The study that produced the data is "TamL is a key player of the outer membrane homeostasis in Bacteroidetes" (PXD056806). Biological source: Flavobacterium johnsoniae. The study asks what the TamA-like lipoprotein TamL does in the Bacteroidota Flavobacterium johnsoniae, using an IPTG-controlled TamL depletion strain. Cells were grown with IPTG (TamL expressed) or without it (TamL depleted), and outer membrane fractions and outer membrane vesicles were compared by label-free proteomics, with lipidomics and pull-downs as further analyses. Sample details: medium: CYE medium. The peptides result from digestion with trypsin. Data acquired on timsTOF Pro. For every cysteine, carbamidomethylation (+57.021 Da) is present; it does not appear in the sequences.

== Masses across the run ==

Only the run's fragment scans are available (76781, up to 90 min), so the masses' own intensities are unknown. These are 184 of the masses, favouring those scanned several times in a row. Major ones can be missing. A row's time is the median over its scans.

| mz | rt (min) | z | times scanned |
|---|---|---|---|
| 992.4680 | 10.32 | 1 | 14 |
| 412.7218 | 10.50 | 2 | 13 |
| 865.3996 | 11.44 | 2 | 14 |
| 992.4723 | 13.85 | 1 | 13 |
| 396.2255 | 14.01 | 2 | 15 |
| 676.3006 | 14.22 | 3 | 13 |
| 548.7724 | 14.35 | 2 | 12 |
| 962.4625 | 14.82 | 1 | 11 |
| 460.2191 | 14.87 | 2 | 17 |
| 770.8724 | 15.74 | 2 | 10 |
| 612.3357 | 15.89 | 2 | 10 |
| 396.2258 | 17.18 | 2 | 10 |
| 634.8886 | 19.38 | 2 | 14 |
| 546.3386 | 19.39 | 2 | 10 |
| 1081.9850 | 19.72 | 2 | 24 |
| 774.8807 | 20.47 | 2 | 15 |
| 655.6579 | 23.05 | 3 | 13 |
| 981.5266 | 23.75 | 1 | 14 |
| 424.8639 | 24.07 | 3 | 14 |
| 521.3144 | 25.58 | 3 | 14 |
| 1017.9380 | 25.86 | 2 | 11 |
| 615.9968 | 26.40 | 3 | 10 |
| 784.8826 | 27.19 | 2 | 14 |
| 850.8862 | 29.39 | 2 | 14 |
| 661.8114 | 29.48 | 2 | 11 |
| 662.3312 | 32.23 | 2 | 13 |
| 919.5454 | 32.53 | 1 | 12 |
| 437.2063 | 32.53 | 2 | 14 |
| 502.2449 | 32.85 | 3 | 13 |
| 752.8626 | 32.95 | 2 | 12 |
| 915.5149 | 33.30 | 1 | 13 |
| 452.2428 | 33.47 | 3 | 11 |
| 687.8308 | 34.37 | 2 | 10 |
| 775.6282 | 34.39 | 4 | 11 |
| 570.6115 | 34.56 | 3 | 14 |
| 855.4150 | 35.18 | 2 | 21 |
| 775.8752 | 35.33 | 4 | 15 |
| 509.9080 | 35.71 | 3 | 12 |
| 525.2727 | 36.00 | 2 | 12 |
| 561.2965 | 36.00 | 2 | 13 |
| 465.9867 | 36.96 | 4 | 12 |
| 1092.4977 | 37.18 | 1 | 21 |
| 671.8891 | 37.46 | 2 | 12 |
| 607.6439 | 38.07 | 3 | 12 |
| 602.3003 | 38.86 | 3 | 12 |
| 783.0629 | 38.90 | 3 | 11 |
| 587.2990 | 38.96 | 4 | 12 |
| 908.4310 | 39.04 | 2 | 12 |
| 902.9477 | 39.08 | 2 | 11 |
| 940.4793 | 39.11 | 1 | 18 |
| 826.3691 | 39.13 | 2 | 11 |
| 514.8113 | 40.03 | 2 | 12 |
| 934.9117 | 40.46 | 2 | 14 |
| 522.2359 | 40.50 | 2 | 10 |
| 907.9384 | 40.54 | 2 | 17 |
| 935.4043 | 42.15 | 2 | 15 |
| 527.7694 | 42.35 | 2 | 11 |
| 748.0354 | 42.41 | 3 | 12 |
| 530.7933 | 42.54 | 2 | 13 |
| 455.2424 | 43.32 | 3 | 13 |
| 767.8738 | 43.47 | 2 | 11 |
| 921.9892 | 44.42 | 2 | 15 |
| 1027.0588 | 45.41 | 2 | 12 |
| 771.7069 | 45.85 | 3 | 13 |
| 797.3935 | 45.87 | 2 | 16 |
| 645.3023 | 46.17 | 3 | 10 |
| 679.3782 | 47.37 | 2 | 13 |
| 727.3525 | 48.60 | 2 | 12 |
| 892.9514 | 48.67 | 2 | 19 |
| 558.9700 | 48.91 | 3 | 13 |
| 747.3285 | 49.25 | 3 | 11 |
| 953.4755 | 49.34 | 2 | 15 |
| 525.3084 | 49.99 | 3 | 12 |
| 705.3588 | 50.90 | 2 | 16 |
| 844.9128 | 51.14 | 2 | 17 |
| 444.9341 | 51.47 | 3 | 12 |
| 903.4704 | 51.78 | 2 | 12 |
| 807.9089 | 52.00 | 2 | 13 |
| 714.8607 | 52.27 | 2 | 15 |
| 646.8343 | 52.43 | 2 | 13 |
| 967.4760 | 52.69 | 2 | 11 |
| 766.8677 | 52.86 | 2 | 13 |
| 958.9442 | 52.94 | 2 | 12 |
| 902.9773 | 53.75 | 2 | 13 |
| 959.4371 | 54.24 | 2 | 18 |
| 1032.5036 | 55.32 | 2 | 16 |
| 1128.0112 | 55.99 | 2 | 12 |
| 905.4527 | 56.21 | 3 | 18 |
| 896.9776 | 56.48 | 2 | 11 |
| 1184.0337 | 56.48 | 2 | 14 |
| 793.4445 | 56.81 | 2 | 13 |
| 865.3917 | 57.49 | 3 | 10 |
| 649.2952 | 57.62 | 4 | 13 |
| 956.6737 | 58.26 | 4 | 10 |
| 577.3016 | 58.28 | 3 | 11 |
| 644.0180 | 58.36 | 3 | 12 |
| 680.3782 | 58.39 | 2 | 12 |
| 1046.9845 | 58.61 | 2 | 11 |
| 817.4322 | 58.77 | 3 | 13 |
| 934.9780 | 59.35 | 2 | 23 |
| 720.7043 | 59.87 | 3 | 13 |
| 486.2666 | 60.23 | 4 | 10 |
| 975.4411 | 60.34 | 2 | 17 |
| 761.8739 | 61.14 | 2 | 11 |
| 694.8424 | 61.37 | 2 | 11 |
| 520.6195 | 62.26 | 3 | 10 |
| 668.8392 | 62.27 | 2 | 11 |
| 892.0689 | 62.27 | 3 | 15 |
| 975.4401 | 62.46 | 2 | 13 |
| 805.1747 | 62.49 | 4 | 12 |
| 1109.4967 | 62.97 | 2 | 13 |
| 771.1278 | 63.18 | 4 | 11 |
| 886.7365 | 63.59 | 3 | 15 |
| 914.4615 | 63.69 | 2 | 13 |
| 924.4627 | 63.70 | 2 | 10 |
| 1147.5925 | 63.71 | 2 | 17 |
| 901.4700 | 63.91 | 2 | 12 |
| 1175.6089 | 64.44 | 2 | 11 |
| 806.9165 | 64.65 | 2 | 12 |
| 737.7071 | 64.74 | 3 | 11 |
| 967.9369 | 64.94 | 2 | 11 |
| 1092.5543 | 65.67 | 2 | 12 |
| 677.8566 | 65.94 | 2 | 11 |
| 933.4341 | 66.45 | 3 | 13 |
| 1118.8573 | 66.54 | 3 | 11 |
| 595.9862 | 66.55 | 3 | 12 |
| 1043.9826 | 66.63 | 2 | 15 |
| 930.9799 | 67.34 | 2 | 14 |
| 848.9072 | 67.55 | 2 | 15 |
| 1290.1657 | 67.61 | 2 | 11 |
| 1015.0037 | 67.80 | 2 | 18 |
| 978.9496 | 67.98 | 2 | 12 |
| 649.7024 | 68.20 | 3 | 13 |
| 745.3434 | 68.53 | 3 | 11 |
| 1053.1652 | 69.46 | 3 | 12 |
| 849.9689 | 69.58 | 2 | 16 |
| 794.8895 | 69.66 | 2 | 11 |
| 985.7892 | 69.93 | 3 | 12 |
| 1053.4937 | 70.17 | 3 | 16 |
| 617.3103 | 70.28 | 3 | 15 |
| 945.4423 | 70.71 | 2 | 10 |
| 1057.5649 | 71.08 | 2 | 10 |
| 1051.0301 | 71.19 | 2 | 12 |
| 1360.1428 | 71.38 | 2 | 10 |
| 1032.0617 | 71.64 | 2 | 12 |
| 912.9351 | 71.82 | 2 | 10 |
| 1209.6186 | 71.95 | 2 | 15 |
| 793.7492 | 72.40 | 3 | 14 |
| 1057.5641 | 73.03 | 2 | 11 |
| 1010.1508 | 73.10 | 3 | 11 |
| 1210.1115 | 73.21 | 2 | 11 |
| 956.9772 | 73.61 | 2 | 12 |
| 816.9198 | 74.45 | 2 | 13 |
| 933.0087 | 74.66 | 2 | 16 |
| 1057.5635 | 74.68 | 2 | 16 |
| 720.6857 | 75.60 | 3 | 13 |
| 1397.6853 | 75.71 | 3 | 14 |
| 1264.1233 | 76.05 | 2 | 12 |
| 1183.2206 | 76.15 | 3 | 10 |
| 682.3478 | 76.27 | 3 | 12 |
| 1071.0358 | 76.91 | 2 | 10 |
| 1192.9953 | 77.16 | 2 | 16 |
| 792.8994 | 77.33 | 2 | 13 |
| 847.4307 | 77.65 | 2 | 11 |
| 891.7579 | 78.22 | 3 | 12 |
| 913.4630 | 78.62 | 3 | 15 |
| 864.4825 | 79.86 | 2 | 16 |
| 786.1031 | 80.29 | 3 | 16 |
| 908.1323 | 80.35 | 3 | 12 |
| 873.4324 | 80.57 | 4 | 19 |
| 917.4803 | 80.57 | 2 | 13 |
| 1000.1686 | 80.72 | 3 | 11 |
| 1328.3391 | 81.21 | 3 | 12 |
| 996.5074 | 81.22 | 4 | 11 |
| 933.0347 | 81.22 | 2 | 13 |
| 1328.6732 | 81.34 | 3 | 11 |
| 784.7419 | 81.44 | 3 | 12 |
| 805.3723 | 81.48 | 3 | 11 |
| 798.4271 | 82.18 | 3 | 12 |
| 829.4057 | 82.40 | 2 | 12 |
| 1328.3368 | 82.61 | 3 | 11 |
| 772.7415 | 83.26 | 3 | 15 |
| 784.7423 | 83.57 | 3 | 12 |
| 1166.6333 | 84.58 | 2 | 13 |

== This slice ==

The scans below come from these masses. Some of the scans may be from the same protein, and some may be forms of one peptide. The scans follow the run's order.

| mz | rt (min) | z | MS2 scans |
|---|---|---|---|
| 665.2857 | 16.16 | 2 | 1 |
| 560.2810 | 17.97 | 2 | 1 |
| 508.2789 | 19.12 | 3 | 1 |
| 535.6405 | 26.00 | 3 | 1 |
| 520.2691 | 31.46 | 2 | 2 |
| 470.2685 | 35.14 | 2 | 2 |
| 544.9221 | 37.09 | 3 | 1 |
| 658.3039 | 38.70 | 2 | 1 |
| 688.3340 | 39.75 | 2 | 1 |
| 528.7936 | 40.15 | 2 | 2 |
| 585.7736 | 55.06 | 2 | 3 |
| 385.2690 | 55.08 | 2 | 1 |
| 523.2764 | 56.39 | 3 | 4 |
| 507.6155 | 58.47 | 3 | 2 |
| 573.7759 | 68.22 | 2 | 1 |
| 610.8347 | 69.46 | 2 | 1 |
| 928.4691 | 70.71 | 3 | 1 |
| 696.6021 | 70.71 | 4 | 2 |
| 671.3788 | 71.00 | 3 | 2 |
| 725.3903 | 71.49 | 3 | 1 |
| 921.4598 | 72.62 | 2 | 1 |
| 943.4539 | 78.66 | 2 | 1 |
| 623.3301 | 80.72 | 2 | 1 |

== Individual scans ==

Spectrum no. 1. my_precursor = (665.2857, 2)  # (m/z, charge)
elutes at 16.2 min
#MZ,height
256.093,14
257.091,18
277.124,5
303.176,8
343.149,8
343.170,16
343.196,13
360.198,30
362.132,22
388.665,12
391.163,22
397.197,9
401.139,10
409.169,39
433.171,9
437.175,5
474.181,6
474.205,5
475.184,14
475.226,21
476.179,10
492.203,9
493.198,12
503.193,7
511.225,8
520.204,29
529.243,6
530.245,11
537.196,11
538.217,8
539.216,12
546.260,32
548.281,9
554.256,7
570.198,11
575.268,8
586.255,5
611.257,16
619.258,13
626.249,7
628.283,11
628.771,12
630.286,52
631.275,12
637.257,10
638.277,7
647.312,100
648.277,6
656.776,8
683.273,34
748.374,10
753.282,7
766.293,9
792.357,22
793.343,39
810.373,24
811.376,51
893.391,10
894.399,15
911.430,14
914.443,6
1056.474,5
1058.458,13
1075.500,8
Marked peaks: 893.391 y7; 1056.474 y8 +Y; 437.175 b3 +WSY; 656.776 precursor-NH3++
Candidate: WSYYENENPK (prob. 60%)
From: Uncharacterized protein (BKM63_14980, A0A1J7CMX8), if the peptide is right

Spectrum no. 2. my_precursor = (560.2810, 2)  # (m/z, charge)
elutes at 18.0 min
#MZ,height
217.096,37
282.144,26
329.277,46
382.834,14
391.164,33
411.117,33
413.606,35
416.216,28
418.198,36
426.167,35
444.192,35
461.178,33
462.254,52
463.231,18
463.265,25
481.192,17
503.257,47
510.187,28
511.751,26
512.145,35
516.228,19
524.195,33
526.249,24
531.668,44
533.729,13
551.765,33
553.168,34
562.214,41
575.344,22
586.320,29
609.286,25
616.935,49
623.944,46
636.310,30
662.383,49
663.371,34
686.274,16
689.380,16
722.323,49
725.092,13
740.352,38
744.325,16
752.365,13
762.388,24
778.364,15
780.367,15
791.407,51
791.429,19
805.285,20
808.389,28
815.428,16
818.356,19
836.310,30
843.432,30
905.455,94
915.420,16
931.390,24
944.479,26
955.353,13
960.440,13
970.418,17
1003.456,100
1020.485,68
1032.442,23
Marked peaks: 462.254 y4; 575.344 y5 +I; 662.383 y6 +S; 791.407 y7 +E; 905.455 y8 +N; 1020.485 y9 +D; 1003.456 y9-NH3; 740.352 b7-NH3; 551.765 precursor-NH3++
Candidate: VDNESIVTDK (prob. 99%)
From: Carbamoyl-phosphate synthase large subunit (SAMN05444388_10380, A0A1M7DXS4)

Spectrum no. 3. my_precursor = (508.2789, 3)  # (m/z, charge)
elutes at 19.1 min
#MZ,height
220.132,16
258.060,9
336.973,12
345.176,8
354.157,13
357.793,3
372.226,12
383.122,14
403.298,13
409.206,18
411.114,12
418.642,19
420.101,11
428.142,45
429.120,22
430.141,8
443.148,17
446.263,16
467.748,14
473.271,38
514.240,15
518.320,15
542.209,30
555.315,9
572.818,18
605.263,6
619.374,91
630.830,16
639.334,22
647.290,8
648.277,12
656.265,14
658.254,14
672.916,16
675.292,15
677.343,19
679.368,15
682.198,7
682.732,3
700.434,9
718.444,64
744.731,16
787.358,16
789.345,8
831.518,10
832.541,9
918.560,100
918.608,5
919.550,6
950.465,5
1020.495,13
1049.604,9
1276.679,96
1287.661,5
Marked peaks: 403.298 y3 +KKK; 518.320 y4 +D; 619.374 y5 +T; 718.444 y6 +V; 831.518 y7 +I; 918.560 y8 +S; 1276.679 y11 +DNE; 605.263 b5; 700.434 y6-H2O; 572.818 y10-NH3++; 679.368 y12-H2O++; 787.358 b7-H2O; 345.176 int(TDK); 372.226 int(DKK); 473.271 int(TDKK)
Candidate: FVDNESIVTDKKK (prob. 99%)
From: Carbamoyl-phosphate synthase large subunit (SAMN05444388_10380, A0A1M7DXS4)

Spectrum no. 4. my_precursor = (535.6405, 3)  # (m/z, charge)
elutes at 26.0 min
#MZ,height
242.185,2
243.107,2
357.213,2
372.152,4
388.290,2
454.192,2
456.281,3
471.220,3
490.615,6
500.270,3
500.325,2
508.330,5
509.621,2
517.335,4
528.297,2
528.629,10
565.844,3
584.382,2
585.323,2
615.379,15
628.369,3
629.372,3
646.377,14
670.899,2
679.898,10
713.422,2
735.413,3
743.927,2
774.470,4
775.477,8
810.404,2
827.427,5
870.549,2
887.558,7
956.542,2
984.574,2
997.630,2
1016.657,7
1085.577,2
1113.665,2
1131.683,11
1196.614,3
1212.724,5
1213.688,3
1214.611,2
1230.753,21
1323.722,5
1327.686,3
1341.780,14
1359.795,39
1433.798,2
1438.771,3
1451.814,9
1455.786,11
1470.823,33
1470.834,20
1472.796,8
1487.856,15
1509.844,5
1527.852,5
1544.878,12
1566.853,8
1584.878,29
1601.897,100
Marked peaks: 388.290 y3 +IKK; 517.335 y4 +E; 1131.683 y9; 1230.753 y10 +V; 1113.665 y9-H2O; 1212.724 y10-H2O
Candidate: M(+15.99)QVVEIIMKEIKK (prob. 30%)
From: Transcriptional regulator, HxlR family (Fjoh_3099, A5FFA8), if the peptide is right

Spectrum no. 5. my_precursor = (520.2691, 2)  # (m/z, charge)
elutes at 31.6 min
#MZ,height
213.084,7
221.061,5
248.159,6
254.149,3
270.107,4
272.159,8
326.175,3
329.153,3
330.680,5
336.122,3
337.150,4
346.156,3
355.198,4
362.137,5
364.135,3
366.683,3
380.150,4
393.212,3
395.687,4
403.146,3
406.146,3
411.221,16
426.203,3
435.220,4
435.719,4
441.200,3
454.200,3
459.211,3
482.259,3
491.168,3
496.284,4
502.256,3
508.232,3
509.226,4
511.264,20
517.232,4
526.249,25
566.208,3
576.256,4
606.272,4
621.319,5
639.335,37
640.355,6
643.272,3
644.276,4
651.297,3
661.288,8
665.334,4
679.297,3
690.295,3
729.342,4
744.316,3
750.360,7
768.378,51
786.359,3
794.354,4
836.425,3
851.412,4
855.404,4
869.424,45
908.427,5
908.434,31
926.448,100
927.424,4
Marked peaks: 248.159 y2 +TK; 411.221 y3 +Y; 526.249 y4 +D; 639.335 y5 +L; 768.378 y6 +E; 869.424 y7 +T; 435.220 y7++; 926.448 y8 +G; 272.159 b3 +LGT; 393.212 y3-H2O; 508.232 y4-H2O; 509.226 y4-NH3; 621.319 y5-H2O; 750.360 y6-H2O; 851.412 y7-H2O; 426.203 y7-H2O++; 908.434 y8-H2O; 254.149 b3-H2O; 496.284 b5-H2O; 511.264 precursor-H2O++; 459.211 int(TELD)
Candidate: LGTELDYTK (prob. 99%)
From: Hypothetical lipoprotein (Fjoh_1066, A5FL25)

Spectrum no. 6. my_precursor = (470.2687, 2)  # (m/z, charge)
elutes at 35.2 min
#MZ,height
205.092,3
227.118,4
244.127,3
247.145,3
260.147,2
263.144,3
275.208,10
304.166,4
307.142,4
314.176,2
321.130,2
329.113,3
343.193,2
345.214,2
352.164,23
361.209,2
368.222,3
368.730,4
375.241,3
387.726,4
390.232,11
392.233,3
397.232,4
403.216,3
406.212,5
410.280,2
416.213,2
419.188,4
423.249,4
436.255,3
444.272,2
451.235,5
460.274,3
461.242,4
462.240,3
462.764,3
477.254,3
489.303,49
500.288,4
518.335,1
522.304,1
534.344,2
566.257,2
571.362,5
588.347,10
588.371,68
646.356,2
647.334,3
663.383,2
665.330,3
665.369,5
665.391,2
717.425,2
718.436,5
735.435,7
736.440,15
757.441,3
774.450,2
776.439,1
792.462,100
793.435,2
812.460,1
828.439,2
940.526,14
Marked peaks: 275.208 y2 +KK; 390.232 y3 +D; 489.303 y4 +V; 588.371 y5 +V; 735.435 y6 +F; 368.222 y6++; 792.462 y7 +G; 352.164 b3 +FGF; 451.235 b4 +V; 665.330 b6 +VD; 793.435 b7 +K; 717.425 y6-H2O; 774.450 y7-H2O; 387.726 y7-H2O++; 244.127 int(DK); 247.145 int(FV); 304.166 int(GFV); 461.242 int(FVVD)
Candidate: FGFVVDKK (prob. 99%)
From: Large ribosomal subunit protein uL23 (rplW, A0A1J7BX85)

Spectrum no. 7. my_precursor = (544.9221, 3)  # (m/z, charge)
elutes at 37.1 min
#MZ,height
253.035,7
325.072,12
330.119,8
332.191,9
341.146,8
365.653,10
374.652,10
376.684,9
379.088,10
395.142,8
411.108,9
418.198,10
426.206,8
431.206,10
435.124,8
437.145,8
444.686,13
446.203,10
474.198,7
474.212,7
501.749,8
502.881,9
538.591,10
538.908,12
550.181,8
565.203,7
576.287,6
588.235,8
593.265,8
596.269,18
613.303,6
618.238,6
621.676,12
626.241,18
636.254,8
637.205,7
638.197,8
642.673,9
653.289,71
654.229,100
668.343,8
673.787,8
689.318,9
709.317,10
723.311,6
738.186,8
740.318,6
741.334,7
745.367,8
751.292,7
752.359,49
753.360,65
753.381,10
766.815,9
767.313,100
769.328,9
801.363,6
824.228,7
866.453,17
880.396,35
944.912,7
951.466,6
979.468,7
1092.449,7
Marked peaks: nothing assigned
Candidate: no confident match

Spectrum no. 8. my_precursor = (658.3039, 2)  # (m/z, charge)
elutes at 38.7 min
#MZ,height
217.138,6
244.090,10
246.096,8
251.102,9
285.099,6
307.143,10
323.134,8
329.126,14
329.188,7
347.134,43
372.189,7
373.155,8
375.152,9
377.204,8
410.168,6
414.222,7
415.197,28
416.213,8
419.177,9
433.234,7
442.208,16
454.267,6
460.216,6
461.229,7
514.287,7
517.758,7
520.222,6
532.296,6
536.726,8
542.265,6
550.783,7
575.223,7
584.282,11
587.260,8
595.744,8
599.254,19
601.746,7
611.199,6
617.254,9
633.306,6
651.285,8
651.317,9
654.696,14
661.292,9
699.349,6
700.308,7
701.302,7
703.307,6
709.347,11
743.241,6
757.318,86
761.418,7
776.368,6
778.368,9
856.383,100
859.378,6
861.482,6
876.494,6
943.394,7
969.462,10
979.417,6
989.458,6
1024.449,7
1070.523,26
Marked peaks: 307.143 y2 +CK; 599.254 y4 +YE; 700.308 y5 +T; 757.318 y6 +G; 856.383 y7 +V; 969.462 y8 +I; 1070.523 y9 +T; 347.134 b3 +MNT; 460.216 b4 +I; 584.282 y10-NH3++; 329.126 b3-H2O; 442.208 b4-H2O; 542.265 b5-NH3; 699.349 b7-H2O
Candidate: MNTIVGTYECK (prob. 99%)
From: Transcriptional regulator MraZ (mraZ, A0A1M5FTU9)

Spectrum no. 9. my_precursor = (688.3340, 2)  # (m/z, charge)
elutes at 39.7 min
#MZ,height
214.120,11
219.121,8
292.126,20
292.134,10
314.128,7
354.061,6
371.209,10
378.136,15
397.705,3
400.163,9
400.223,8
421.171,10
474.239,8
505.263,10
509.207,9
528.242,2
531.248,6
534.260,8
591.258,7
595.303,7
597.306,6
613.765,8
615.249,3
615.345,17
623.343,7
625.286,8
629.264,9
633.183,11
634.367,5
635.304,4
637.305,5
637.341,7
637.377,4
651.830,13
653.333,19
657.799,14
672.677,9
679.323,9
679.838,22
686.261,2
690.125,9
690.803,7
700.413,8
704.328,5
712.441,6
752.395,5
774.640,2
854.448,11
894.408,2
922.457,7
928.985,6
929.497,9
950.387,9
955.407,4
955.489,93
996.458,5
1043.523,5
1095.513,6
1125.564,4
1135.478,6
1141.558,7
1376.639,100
Marked peaks: 955.489 y8; 1141.558 y10 +GE; 292.126 b3 +AYG; 421.171 b4 +E; 894.408 b8; 534.260 y9-NH3++; 679.323 precursor-H2O++
Candidate: AYGEPYVNYATK (prob. 90%)
From: Carbamoyl-phosphate synthase large subunit (SAMN05444388_10380, A0A1M7DXS4)

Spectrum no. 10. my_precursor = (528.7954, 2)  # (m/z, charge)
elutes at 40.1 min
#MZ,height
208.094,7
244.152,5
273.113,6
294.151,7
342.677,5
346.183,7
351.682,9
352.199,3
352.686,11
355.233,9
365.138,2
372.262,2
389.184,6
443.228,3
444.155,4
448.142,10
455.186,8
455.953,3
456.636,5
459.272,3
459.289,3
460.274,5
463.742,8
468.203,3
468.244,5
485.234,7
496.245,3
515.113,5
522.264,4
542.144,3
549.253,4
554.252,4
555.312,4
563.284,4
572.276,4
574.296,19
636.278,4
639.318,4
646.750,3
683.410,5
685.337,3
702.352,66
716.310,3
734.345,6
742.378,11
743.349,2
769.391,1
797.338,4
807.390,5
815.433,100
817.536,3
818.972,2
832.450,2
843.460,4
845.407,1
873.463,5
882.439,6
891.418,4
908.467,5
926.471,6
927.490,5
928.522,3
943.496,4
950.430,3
Marked peaks: 346.183 y3 +GNR; 459.272 y4 +L; 574.296 y5 +D; 702.352 y6 +Q; 351.682 y6++; 815.433 y7 +L; 943.496 y8 +Q; 355.233 b3 +IQL; 685.337 y6-NH3; 342.677 y6-H2O++; 926.471 y8-NH3; 463.742 y8-NH3++; 485.234 int(QLQD)
Candidate: IQLQDLGNR (prob. 99%)
From: Octanoyltransferase (lipB, A5FIL6)

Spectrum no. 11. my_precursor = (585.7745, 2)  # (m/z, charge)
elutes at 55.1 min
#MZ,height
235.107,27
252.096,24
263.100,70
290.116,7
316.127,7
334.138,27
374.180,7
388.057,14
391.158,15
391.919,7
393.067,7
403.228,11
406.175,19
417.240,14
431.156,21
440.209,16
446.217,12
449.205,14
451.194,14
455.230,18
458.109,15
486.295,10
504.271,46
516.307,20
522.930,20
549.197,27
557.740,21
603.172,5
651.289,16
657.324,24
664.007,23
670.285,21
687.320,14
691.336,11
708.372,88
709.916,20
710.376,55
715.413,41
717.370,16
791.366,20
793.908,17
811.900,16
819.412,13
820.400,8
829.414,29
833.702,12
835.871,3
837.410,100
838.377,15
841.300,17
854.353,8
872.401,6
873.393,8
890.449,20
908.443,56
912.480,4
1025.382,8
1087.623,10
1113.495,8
Marked peaks: 403.228 y3 +VER; 504.271 y4 +T; 708.372 y6 +GF; 837.410 y7 +E; 908.443 y8 +A; 263.100 b2 +DF; 334.138 b3 +A; 691.336 y6-NH3; 819.412 y7-H2O; 890.449 y8-H2O; 446.217 y8-NH3++; 316.127 b3-H2O; 235.107 a2
Candidate: DFAEGFTVER (prob. 99%)
From: Candidate deacetylase Carbohydrate esterase family 14 (Fjoh_4717, A5FAR1)

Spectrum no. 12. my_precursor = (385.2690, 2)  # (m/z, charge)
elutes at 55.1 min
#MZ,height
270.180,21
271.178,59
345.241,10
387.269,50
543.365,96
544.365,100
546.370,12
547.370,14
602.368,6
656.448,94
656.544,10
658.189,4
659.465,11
Marked peaks: 387.269 y3 +LVR; 543.365 y5 +GV; 656.448 y6 +L; 270.180 int(LGV)
Candidate: ILGVLVR (prob. 98%)
From: Candidate deacetylase Carbohydrate esterase family 14 (Fjoh_4717, A5FAR1)

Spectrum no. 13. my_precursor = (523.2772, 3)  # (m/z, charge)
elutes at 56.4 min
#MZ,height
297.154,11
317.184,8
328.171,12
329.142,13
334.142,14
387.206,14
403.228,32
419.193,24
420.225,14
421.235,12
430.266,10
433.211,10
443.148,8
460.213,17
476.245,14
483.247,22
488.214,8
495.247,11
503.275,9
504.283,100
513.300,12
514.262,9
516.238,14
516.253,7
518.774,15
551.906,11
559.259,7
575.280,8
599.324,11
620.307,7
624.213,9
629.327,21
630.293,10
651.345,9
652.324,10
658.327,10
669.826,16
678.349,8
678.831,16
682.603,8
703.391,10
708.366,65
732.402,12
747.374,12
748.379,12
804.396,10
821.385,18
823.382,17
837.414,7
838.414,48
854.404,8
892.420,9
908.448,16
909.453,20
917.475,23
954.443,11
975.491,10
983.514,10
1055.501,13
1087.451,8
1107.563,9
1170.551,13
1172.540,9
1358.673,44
Compared with scan 11, the neutral mass is about 397.28 Da heavier. Shared peaks include scan 11's y3, y4, y6, y7 and y8.
Marked peaks: 403.228 y3 +VER; 504.283 y4 +T; 651.345 y5 +F; 708.366 y6 +G; 837.414 y7 +E; 908.448 y8 +A; 1055.501 y9 +F; 1170.551 y10 +D; 513.300 b5; 917.475 b9; 669.826 y12-NH3++; 334.142 int(DFA)
Candidate: LVGKDFAEGFTVER (prob. 99%)
From: Candidate deacetylase Carbohydrate esterase family 14 (Fjoh_4717, A5FAR1)

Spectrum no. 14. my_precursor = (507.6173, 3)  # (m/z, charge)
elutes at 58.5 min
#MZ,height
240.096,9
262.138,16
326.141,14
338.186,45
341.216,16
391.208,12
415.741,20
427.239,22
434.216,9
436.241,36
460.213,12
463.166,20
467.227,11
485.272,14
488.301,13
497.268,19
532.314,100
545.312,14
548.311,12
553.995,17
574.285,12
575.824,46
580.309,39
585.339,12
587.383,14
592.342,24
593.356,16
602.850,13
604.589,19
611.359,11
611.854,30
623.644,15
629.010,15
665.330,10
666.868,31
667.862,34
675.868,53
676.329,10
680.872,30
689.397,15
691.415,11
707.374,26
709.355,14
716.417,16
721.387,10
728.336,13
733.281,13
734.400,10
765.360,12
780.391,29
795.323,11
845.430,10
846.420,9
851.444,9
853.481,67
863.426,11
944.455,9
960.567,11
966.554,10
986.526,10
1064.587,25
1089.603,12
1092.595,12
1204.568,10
Marked peaks: 262.138 y2 +DK; 488.301 y4 +LI; 587.383 y5 +V; 716.417 y6 +E; 853.481 y7 +H; 427.239 y7++; 966.554 y8 +I; 532.314 y9++ +P; 575.824 y10++ +S; 675.868 y12++ +EA; 666.868 y12-H2O++; 689.397 int(PIHEVL)
Candidate: GLEASPIHEVLIDK (prob. 99%)
From: Carbamoyl-phosphate synthase large subunit (SAMN05444388_10380, A0A1M7DXS4)

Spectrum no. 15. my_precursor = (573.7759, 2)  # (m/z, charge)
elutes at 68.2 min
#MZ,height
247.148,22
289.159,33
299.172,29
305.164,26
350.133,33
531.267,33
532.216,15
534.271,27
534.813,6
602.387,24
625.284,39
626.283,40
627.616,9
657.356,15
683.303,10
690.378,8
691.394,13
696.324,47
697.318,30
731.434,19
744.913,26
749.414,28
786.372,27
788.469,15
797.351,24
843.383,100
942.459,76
Marked peaks: 625.284 y5; 696.324 y6 +A; 843.383 y7 +F; 942.459 y8 +V; 350.133 int(SFD)
Candidate: GFVFASFDEK (prob. 90%)
From: isochorismate synthase (SAMN05444388_102250, A0A1M5IU00)

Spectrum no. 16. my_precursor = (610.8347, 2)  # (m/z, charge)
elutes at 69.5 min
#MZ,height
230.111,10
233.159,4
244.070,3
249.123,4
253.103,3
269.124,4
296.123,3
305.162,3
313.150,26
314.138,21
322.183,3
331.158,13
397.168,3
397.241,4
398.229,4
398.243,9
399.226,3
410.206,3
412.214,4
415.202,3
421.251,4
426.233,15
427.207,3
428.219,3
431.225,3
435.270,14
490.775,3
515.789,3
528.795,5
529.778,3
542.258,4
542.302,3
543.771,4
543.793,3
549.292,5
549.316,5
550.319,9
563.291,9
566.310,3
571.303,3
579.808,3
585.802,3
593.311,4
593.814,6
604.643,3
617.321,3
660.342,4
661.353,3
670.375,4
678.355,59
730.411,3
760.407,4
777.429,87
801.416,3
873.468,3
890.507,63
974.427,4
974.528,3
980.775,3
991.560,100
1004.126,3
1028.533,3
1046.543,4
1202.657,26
Marked peaks: 322.183 y2 +FR; 435.270 y3 +L; 549.316 y4 +N; 678.355 y5 +E; 777.429 y6 +V; 890.507 y7 +I; 991.560 y8 +T; 230.111 b2 +TQ; 331.158 b3 +T; 1046.543 b9; 305.162 y2-NH3; 660.342 y5-H2O; 760.407 y6-NH3; 873.468 y7-NH3; 974.528 y8-NH3; 313.150 b3-H2O; 314.138 b3-NH3; 426.233 b4-H2O; 1028.533 b9-H2O
Candidate: TQTIVENLFR (prob. 99%)
From: Hypothetical lipoprotein (Fjoh_1066, A5FL25)

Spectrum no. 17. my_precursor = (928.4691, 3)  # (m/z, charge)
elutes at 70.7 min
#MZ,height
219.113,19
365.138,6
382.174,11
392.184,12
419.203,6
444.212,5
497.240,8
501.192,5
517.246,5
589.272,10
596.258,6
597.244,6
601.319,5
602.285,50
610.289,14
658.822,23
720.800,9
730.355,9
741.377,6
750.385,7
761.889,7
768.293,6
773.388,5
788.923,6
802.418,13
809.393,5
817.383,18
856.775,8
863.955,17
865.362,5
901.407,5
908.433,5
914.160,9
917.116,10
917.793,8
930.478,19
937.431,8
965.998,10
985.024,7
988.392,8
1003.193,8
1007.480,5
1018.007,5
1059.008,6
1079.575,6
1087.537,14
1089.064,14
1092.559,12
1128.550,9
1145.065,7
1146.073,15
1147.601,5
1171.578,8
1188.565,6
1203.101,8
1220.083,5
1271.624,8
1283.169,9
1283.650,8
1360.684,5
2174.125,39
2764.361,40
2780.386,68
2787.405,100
Marked peaks: 602.285 y5; 730.355 y6 +Q; 817.383 y7 +S; 930.478 y8 +I; 1188.565 y10 +EE; 658.822 y11++ +K; 2174.125 y18; 1087.537 y18++; 1145.065 y19++ +D; 1283.169 y21++ +YL; 219.113 b2 +AF; 382.174 b3 +Y; 610.289 b5 +LD; 965.998 y16-NH3++; 392.184 int(YLD)
Candidate: AFYLDPEKYLVQKEEISQPSENR (prob. 90%)
From: Hypothetical lipoprotein (Fjoh_1066, A5FL25)

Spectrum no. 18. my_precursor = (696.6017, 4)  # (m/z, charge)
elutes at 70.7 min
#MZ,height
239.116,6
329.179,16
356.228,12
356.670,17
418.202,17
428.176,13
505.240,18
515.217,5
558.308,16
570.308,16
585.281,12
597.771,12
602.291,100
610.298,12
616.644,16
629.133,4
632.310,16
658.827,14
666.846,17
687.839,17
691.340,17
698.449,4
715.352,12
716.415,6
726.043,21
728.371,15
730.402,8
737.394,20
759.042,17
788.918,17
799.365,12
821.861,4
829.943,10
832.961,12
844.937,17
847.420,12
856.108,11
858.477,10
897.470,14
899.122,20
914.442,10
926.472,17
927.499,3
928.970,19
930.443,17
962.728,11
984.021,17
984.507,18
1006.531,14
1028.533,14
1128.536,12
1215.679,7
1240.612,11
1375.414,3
Same neutral mass as scan 17, at another charge and at about the same time. The peaks in common include that scan's b5, y5 and y11++.
Marked peaks: 418.202 y3 +ENR; 505.240 y4 +S; 602.291 y5 +P; 658.827 y11++; 610.298 b5; 1240.612 b10; 984.021 b16++; 356.670 y6-H2O++; 799.365 y7-H2O; 356.228 int(VQK); 428.176 int(PSEN)
Candidate: AFYLDPEKYLVQKEEISQPSENR (prob. 90%)
From: Hypothetical lipoprotein (Fjoh_1066, A5FL25)

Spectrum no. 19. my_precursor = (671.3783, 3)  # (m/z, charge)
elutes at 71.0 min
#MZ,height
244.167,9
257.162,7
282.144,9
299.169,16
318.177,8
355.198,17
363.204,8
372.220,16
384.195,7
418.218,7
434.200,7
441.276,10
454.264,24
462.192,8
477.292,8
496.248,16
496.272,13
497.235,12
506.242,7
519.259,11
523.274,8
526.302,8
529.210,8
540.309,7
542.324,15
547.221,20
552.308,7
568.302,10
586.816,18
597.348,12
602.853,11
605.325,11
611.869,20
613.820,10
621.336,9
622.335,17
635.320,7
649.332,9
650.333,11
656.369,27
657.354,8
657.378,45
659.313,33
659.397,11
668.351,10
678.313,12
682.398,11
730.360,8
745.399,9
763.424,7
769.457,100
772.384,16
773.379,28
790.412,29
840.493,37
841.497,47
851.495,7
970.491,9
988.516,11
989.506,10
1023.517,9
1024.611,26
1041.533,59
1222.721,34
Marked peaks: 244.167 y2 +PK; 372.220 y3 +Q; 542.324 y5 +AV; 656.369 y6 +N; 769.457 y7 +I; 840.493 y8 +A; 477.292 y9++ +I; 1024.611 y10 +A; 1222.721 y12 +PT; 611.869 y12++; 519.259 b4; 790.412 b7 +GTI; 988.516 b9 +PT; 355.198 y3-NH3; 454.264 y4-NH3; 602.853 y12-H2O++; 659.397 y13-H2O++; 659.313 b6-H2O; 772.384 b7-H2O; 773.379 b7-NH3; 970.491 b9-H2O; 1041.533 b10-H2O; 363.204 a3; 299.169 int(AIN)
Candidate: IYNQGTIPTAIAINAVQPK (prob. 99%)
From: Hypothetical lipoprotein (Fjoh_1066, A5FL25)

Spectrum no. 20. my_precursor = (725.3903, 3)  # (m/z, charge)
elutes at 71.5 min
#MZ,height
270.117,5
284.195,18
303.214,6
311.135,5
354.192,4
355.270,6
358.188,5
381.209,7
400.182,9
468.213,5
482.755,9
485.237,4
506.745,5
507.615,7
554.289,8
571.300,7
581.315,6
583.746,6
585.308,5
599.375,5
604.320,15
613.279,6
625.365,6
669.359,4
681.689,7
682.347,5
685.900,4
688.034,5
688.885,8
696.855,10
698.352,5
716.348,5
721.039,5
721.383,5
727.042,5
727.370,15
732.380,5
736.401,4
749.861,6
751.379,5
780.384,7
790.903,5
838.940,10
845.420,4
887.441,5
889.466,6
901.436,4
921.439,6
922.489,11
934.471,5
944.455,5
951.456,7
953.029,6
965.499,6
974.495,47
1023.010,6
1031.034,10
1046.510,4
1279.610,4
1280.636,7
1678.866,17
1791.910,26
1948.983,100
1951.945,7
Marked peaks: 354.192 y5++; 951.456 y7 +ED; 1279.610 y10 +NIT; 696.855 y11++ +I; 732.380 y12++ +A; 838.940 y14++ +VN; 1791.910 y15 +D; 974.495 y17++ +GV; 1031.034 y18++ +I; 284.195 b3 +LIG; 780.384 y13-H2O++; 887.441 y15-H2O++; 965.499 y17-H2O++; 400.182 int(DVNA)
Candidate: LIGVDVNAINITEDREQFK (prob. 99%)
From: Carbamoyl-phosphate synthase large subunit (SAMN05444388_10380, A0A1M7DXS4)

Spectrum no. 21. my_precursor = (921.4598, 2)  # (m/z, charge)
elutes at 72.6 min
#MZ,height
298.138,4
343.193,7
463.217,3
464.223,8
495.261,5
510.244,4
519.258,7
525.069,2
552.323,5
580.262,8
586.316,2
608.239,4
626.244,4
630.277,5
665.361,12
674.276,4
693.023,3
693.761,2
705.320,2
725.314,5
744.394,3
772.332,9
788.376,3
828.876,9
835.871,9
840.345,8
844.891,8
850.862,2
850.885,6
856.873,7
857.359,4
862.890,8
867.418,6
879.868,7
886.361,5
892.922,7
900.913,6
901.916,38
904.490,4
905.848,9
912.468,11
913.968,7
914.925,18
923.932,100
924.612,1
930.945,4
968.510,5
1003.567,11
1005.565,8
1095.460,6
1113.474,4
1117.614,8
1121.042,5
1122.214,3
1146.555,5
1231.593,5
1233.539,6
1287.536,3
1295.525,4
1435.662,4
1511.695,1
Marked peaks: 665.361 y6; 1003.567 y9 +PQL; 1117.614 y10 +N; 463.217 b4; 725.314 b6 +DF; 1511.695 b13; 298.138 b3-H2O; 912.468 precursor-H2O++
Candidate: VTDFDFNPQLNGYAIK (prob. 90%)
From: Carbamoyl-phosphate synthase large subunit (SAMN05444388_10380, A0A1M7DXS4)

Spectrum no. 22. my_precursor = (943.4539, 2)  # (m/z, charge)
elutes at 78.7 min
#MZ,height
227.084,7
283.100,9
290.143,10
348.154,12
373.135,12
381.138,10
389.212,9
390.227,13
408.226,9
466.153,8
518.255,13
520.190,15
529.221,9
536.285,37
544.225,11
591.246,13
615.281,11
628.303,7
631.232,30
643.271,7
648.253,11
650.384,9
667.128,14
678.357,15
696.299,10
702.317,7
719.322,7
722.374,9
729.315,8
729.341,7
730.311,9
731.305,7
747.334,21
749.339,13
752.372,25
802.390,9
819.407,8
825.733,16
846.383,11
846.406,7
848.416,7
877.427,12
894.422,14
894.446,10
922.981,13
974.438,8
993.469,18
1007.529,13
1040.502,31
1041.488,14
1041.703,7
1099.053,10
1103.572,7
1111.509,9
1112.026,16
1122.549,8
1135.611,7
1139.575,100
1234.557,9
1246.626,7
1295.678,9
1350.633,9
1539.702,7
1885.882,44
Marked peaks: 290.143 y2 +DR; 389.212 y3 +V; 536.285 y4 +F; 1040.502 y8; 1139.575 y9 +V; 1295.678 y11 +GV; 348.154 b3 +AFE; 591.246 b5 +NE; 648.253 b6 +G; 747.334 b7 +V; 846.406 b8 +V; 993.469 b9 +F; 1350.633 b12 +DEI; 1122.549 y9-NH3; 631.232 b6-NH3; 729.315 b7-H2O; 730.311 b7-NH3; 373.135 int(ENE)
Candidate: AFENEGVVFDEIFVDR (prob. 99%)
From: Histidine biosynthesis bifunctional protein HisB (hisB, A5FFX9)

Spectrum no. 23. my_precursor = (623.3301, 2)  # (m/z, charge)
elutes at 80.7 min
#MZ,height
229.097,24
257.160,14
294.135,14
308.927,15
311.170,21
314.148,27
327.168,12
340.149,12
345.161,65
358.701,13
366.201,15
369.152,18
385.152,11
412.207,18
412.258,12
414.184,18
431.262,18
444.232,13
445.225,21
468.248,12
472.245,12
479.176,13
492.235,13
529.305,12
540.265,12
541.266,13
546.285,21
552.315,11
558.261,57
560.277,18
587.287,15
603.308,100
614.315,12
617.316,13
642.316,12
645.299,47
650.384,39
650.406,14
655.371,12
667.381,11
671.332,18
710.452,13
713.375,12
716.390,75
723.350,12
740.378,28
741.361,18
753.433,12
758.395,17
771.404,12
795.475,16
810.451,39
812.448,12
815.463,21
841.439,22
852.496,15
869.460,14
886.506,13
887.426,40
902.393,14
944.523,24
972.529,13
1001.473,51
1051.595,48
Marked peaks: 972.529 y9; 345.161 b3 +CLA; 444.232 b4 +V; 558.261 b5 +N; 645.299 b6 +S; 758.395 b7 +L; 887.426 b8 +E; 1001.473 b9 +N; 540.265 b5-H2O; 740.378 b7-H2O; 741.361 b7-NH3; 614.315 precursor-H2O++
Candidate: CLAVNSLENLL (prob. 99%)
From: Candidate deacetylase Carbohydrate esterase family 14 (Fjoh_4717, A5FAR1)

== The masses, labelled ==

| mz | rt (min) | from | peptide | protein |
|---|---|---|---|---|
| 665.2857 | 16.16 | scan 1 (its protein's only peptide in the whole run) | WSYYENENPK (uncertain) | Uncharacterized protein (A0A1J7CMX8), if the peptide is right (rests on one peptide) |
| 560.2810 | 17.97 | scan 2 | VDNESIVTDK | Carbamoyl-phosphate synthase large subunit (A0A1M7DXS4) |
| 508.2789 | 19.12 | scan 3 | FVDNESIVTDKKK | Carbamoyl-phosphate synthase large subunit (A0A1M7DXS4) |
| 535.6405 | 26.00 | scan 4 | M(+15.99)QVVEIIMKEIKK (only a guess) | Transcriptional regulator, HxlR family (A5FFA8), if the peptide is right |
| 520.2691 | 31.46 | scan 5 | LGTELDYTK | Hypothetical lipoprotein (A5FL25) |
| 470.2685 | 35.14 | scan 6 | FGFVVDKK | rplW |
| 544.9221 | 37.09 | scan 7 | no label | - |
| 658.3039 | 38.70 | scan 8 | MNTIVGTYECK | mraZ |
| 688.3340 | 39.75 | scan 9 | AYGEPYVNYATK | Carbamoyl-phosphate synthase large subunit (A0A1M7DXS4) |
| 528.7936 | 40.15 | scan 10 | IQLQDLGNR | lipB |
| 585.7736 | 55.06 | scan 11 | DFAEGFTVER | Candidate deacetylase Carbohydrate esterase family 14 (A5FAR1) |
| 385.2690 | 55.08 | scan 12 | ILGVLVR | Candidate deacetylase Carbohydrate esterase family 14 (A5FAR1) |
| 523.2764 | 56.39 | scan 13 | LVGKDFAEGFTVER | Candidate deacetylase Carbohydrate esterase family 14 (A5FAR1) |
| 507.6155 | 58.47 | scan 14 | GLEASPIHEVLIDK | Carbamoyl-phosphate synthase large subunit (A0A1M7DXS4) |
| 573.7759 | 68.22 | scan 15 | GFVFASFDEK | isochorismate synthase (A0A1M5IU00) |
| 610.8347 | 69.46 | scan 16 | TQTIVENLFR | Hypothetical lipoprotein (A5FL25) |
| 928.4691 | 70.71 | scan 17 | AFYLDPEKYLVQKEEISQPSENR | Hypothetical lipoprotein (A5FL25) |
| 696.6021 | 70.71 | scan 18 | AFYLDPEKYLVQKEEISQPSENR | Hypothetical lipoprotein (A5FL25) |
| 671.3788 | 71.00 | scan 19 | IYNQGTIPTAIAINAVQPK | Hypothetical lipoprotein (A5FL25) |
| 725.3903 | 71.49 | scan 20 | LIGVDVNAINITEDREQFK | Carbamoyl-phosphate synthase large subunit (A0A1M7DXS4) |
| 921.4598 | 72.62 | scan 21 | VTDFDFNPQLNGYAIK | Carbamoyl-phosphate synthase large subunit (A0A1M7DXS4) |
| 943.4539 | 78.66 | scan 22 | AFENEGVVFDEIFVDR | hisB |
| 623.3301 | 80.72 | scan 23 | CLAVNSLENLL | Candidate deacetylase Carbohydrate esterase family 14 (A5FAR1) |

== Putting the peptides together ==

- Scans 2, 3, 9, 14, 20 and 21: 6 peptides of Carbamoyl-phosphate synthase large subunit (SAMN05444388_10380, A0A1M7DXS4). These scans cover residues 116-134, 196-209, 558-570, 866-877 and 885-900 of its 951 residues.
- Scans 5, 16, 17, 18 and 19: 4 peptides of Hypothetical lipoprotein (Fjoh_1066, A5FL25). These scans cover residues 126-134, 153-162, 174-196 and 207-225 of its 259 residues.
- Scans 11, 12, 13 and 23: 4 peptides of Candidate deacetylase Carbohydrate esterase family 14 (Fjoh_4717, A5FAR1). These scans cover residues 62-68 and 214-238 of its 238 residues.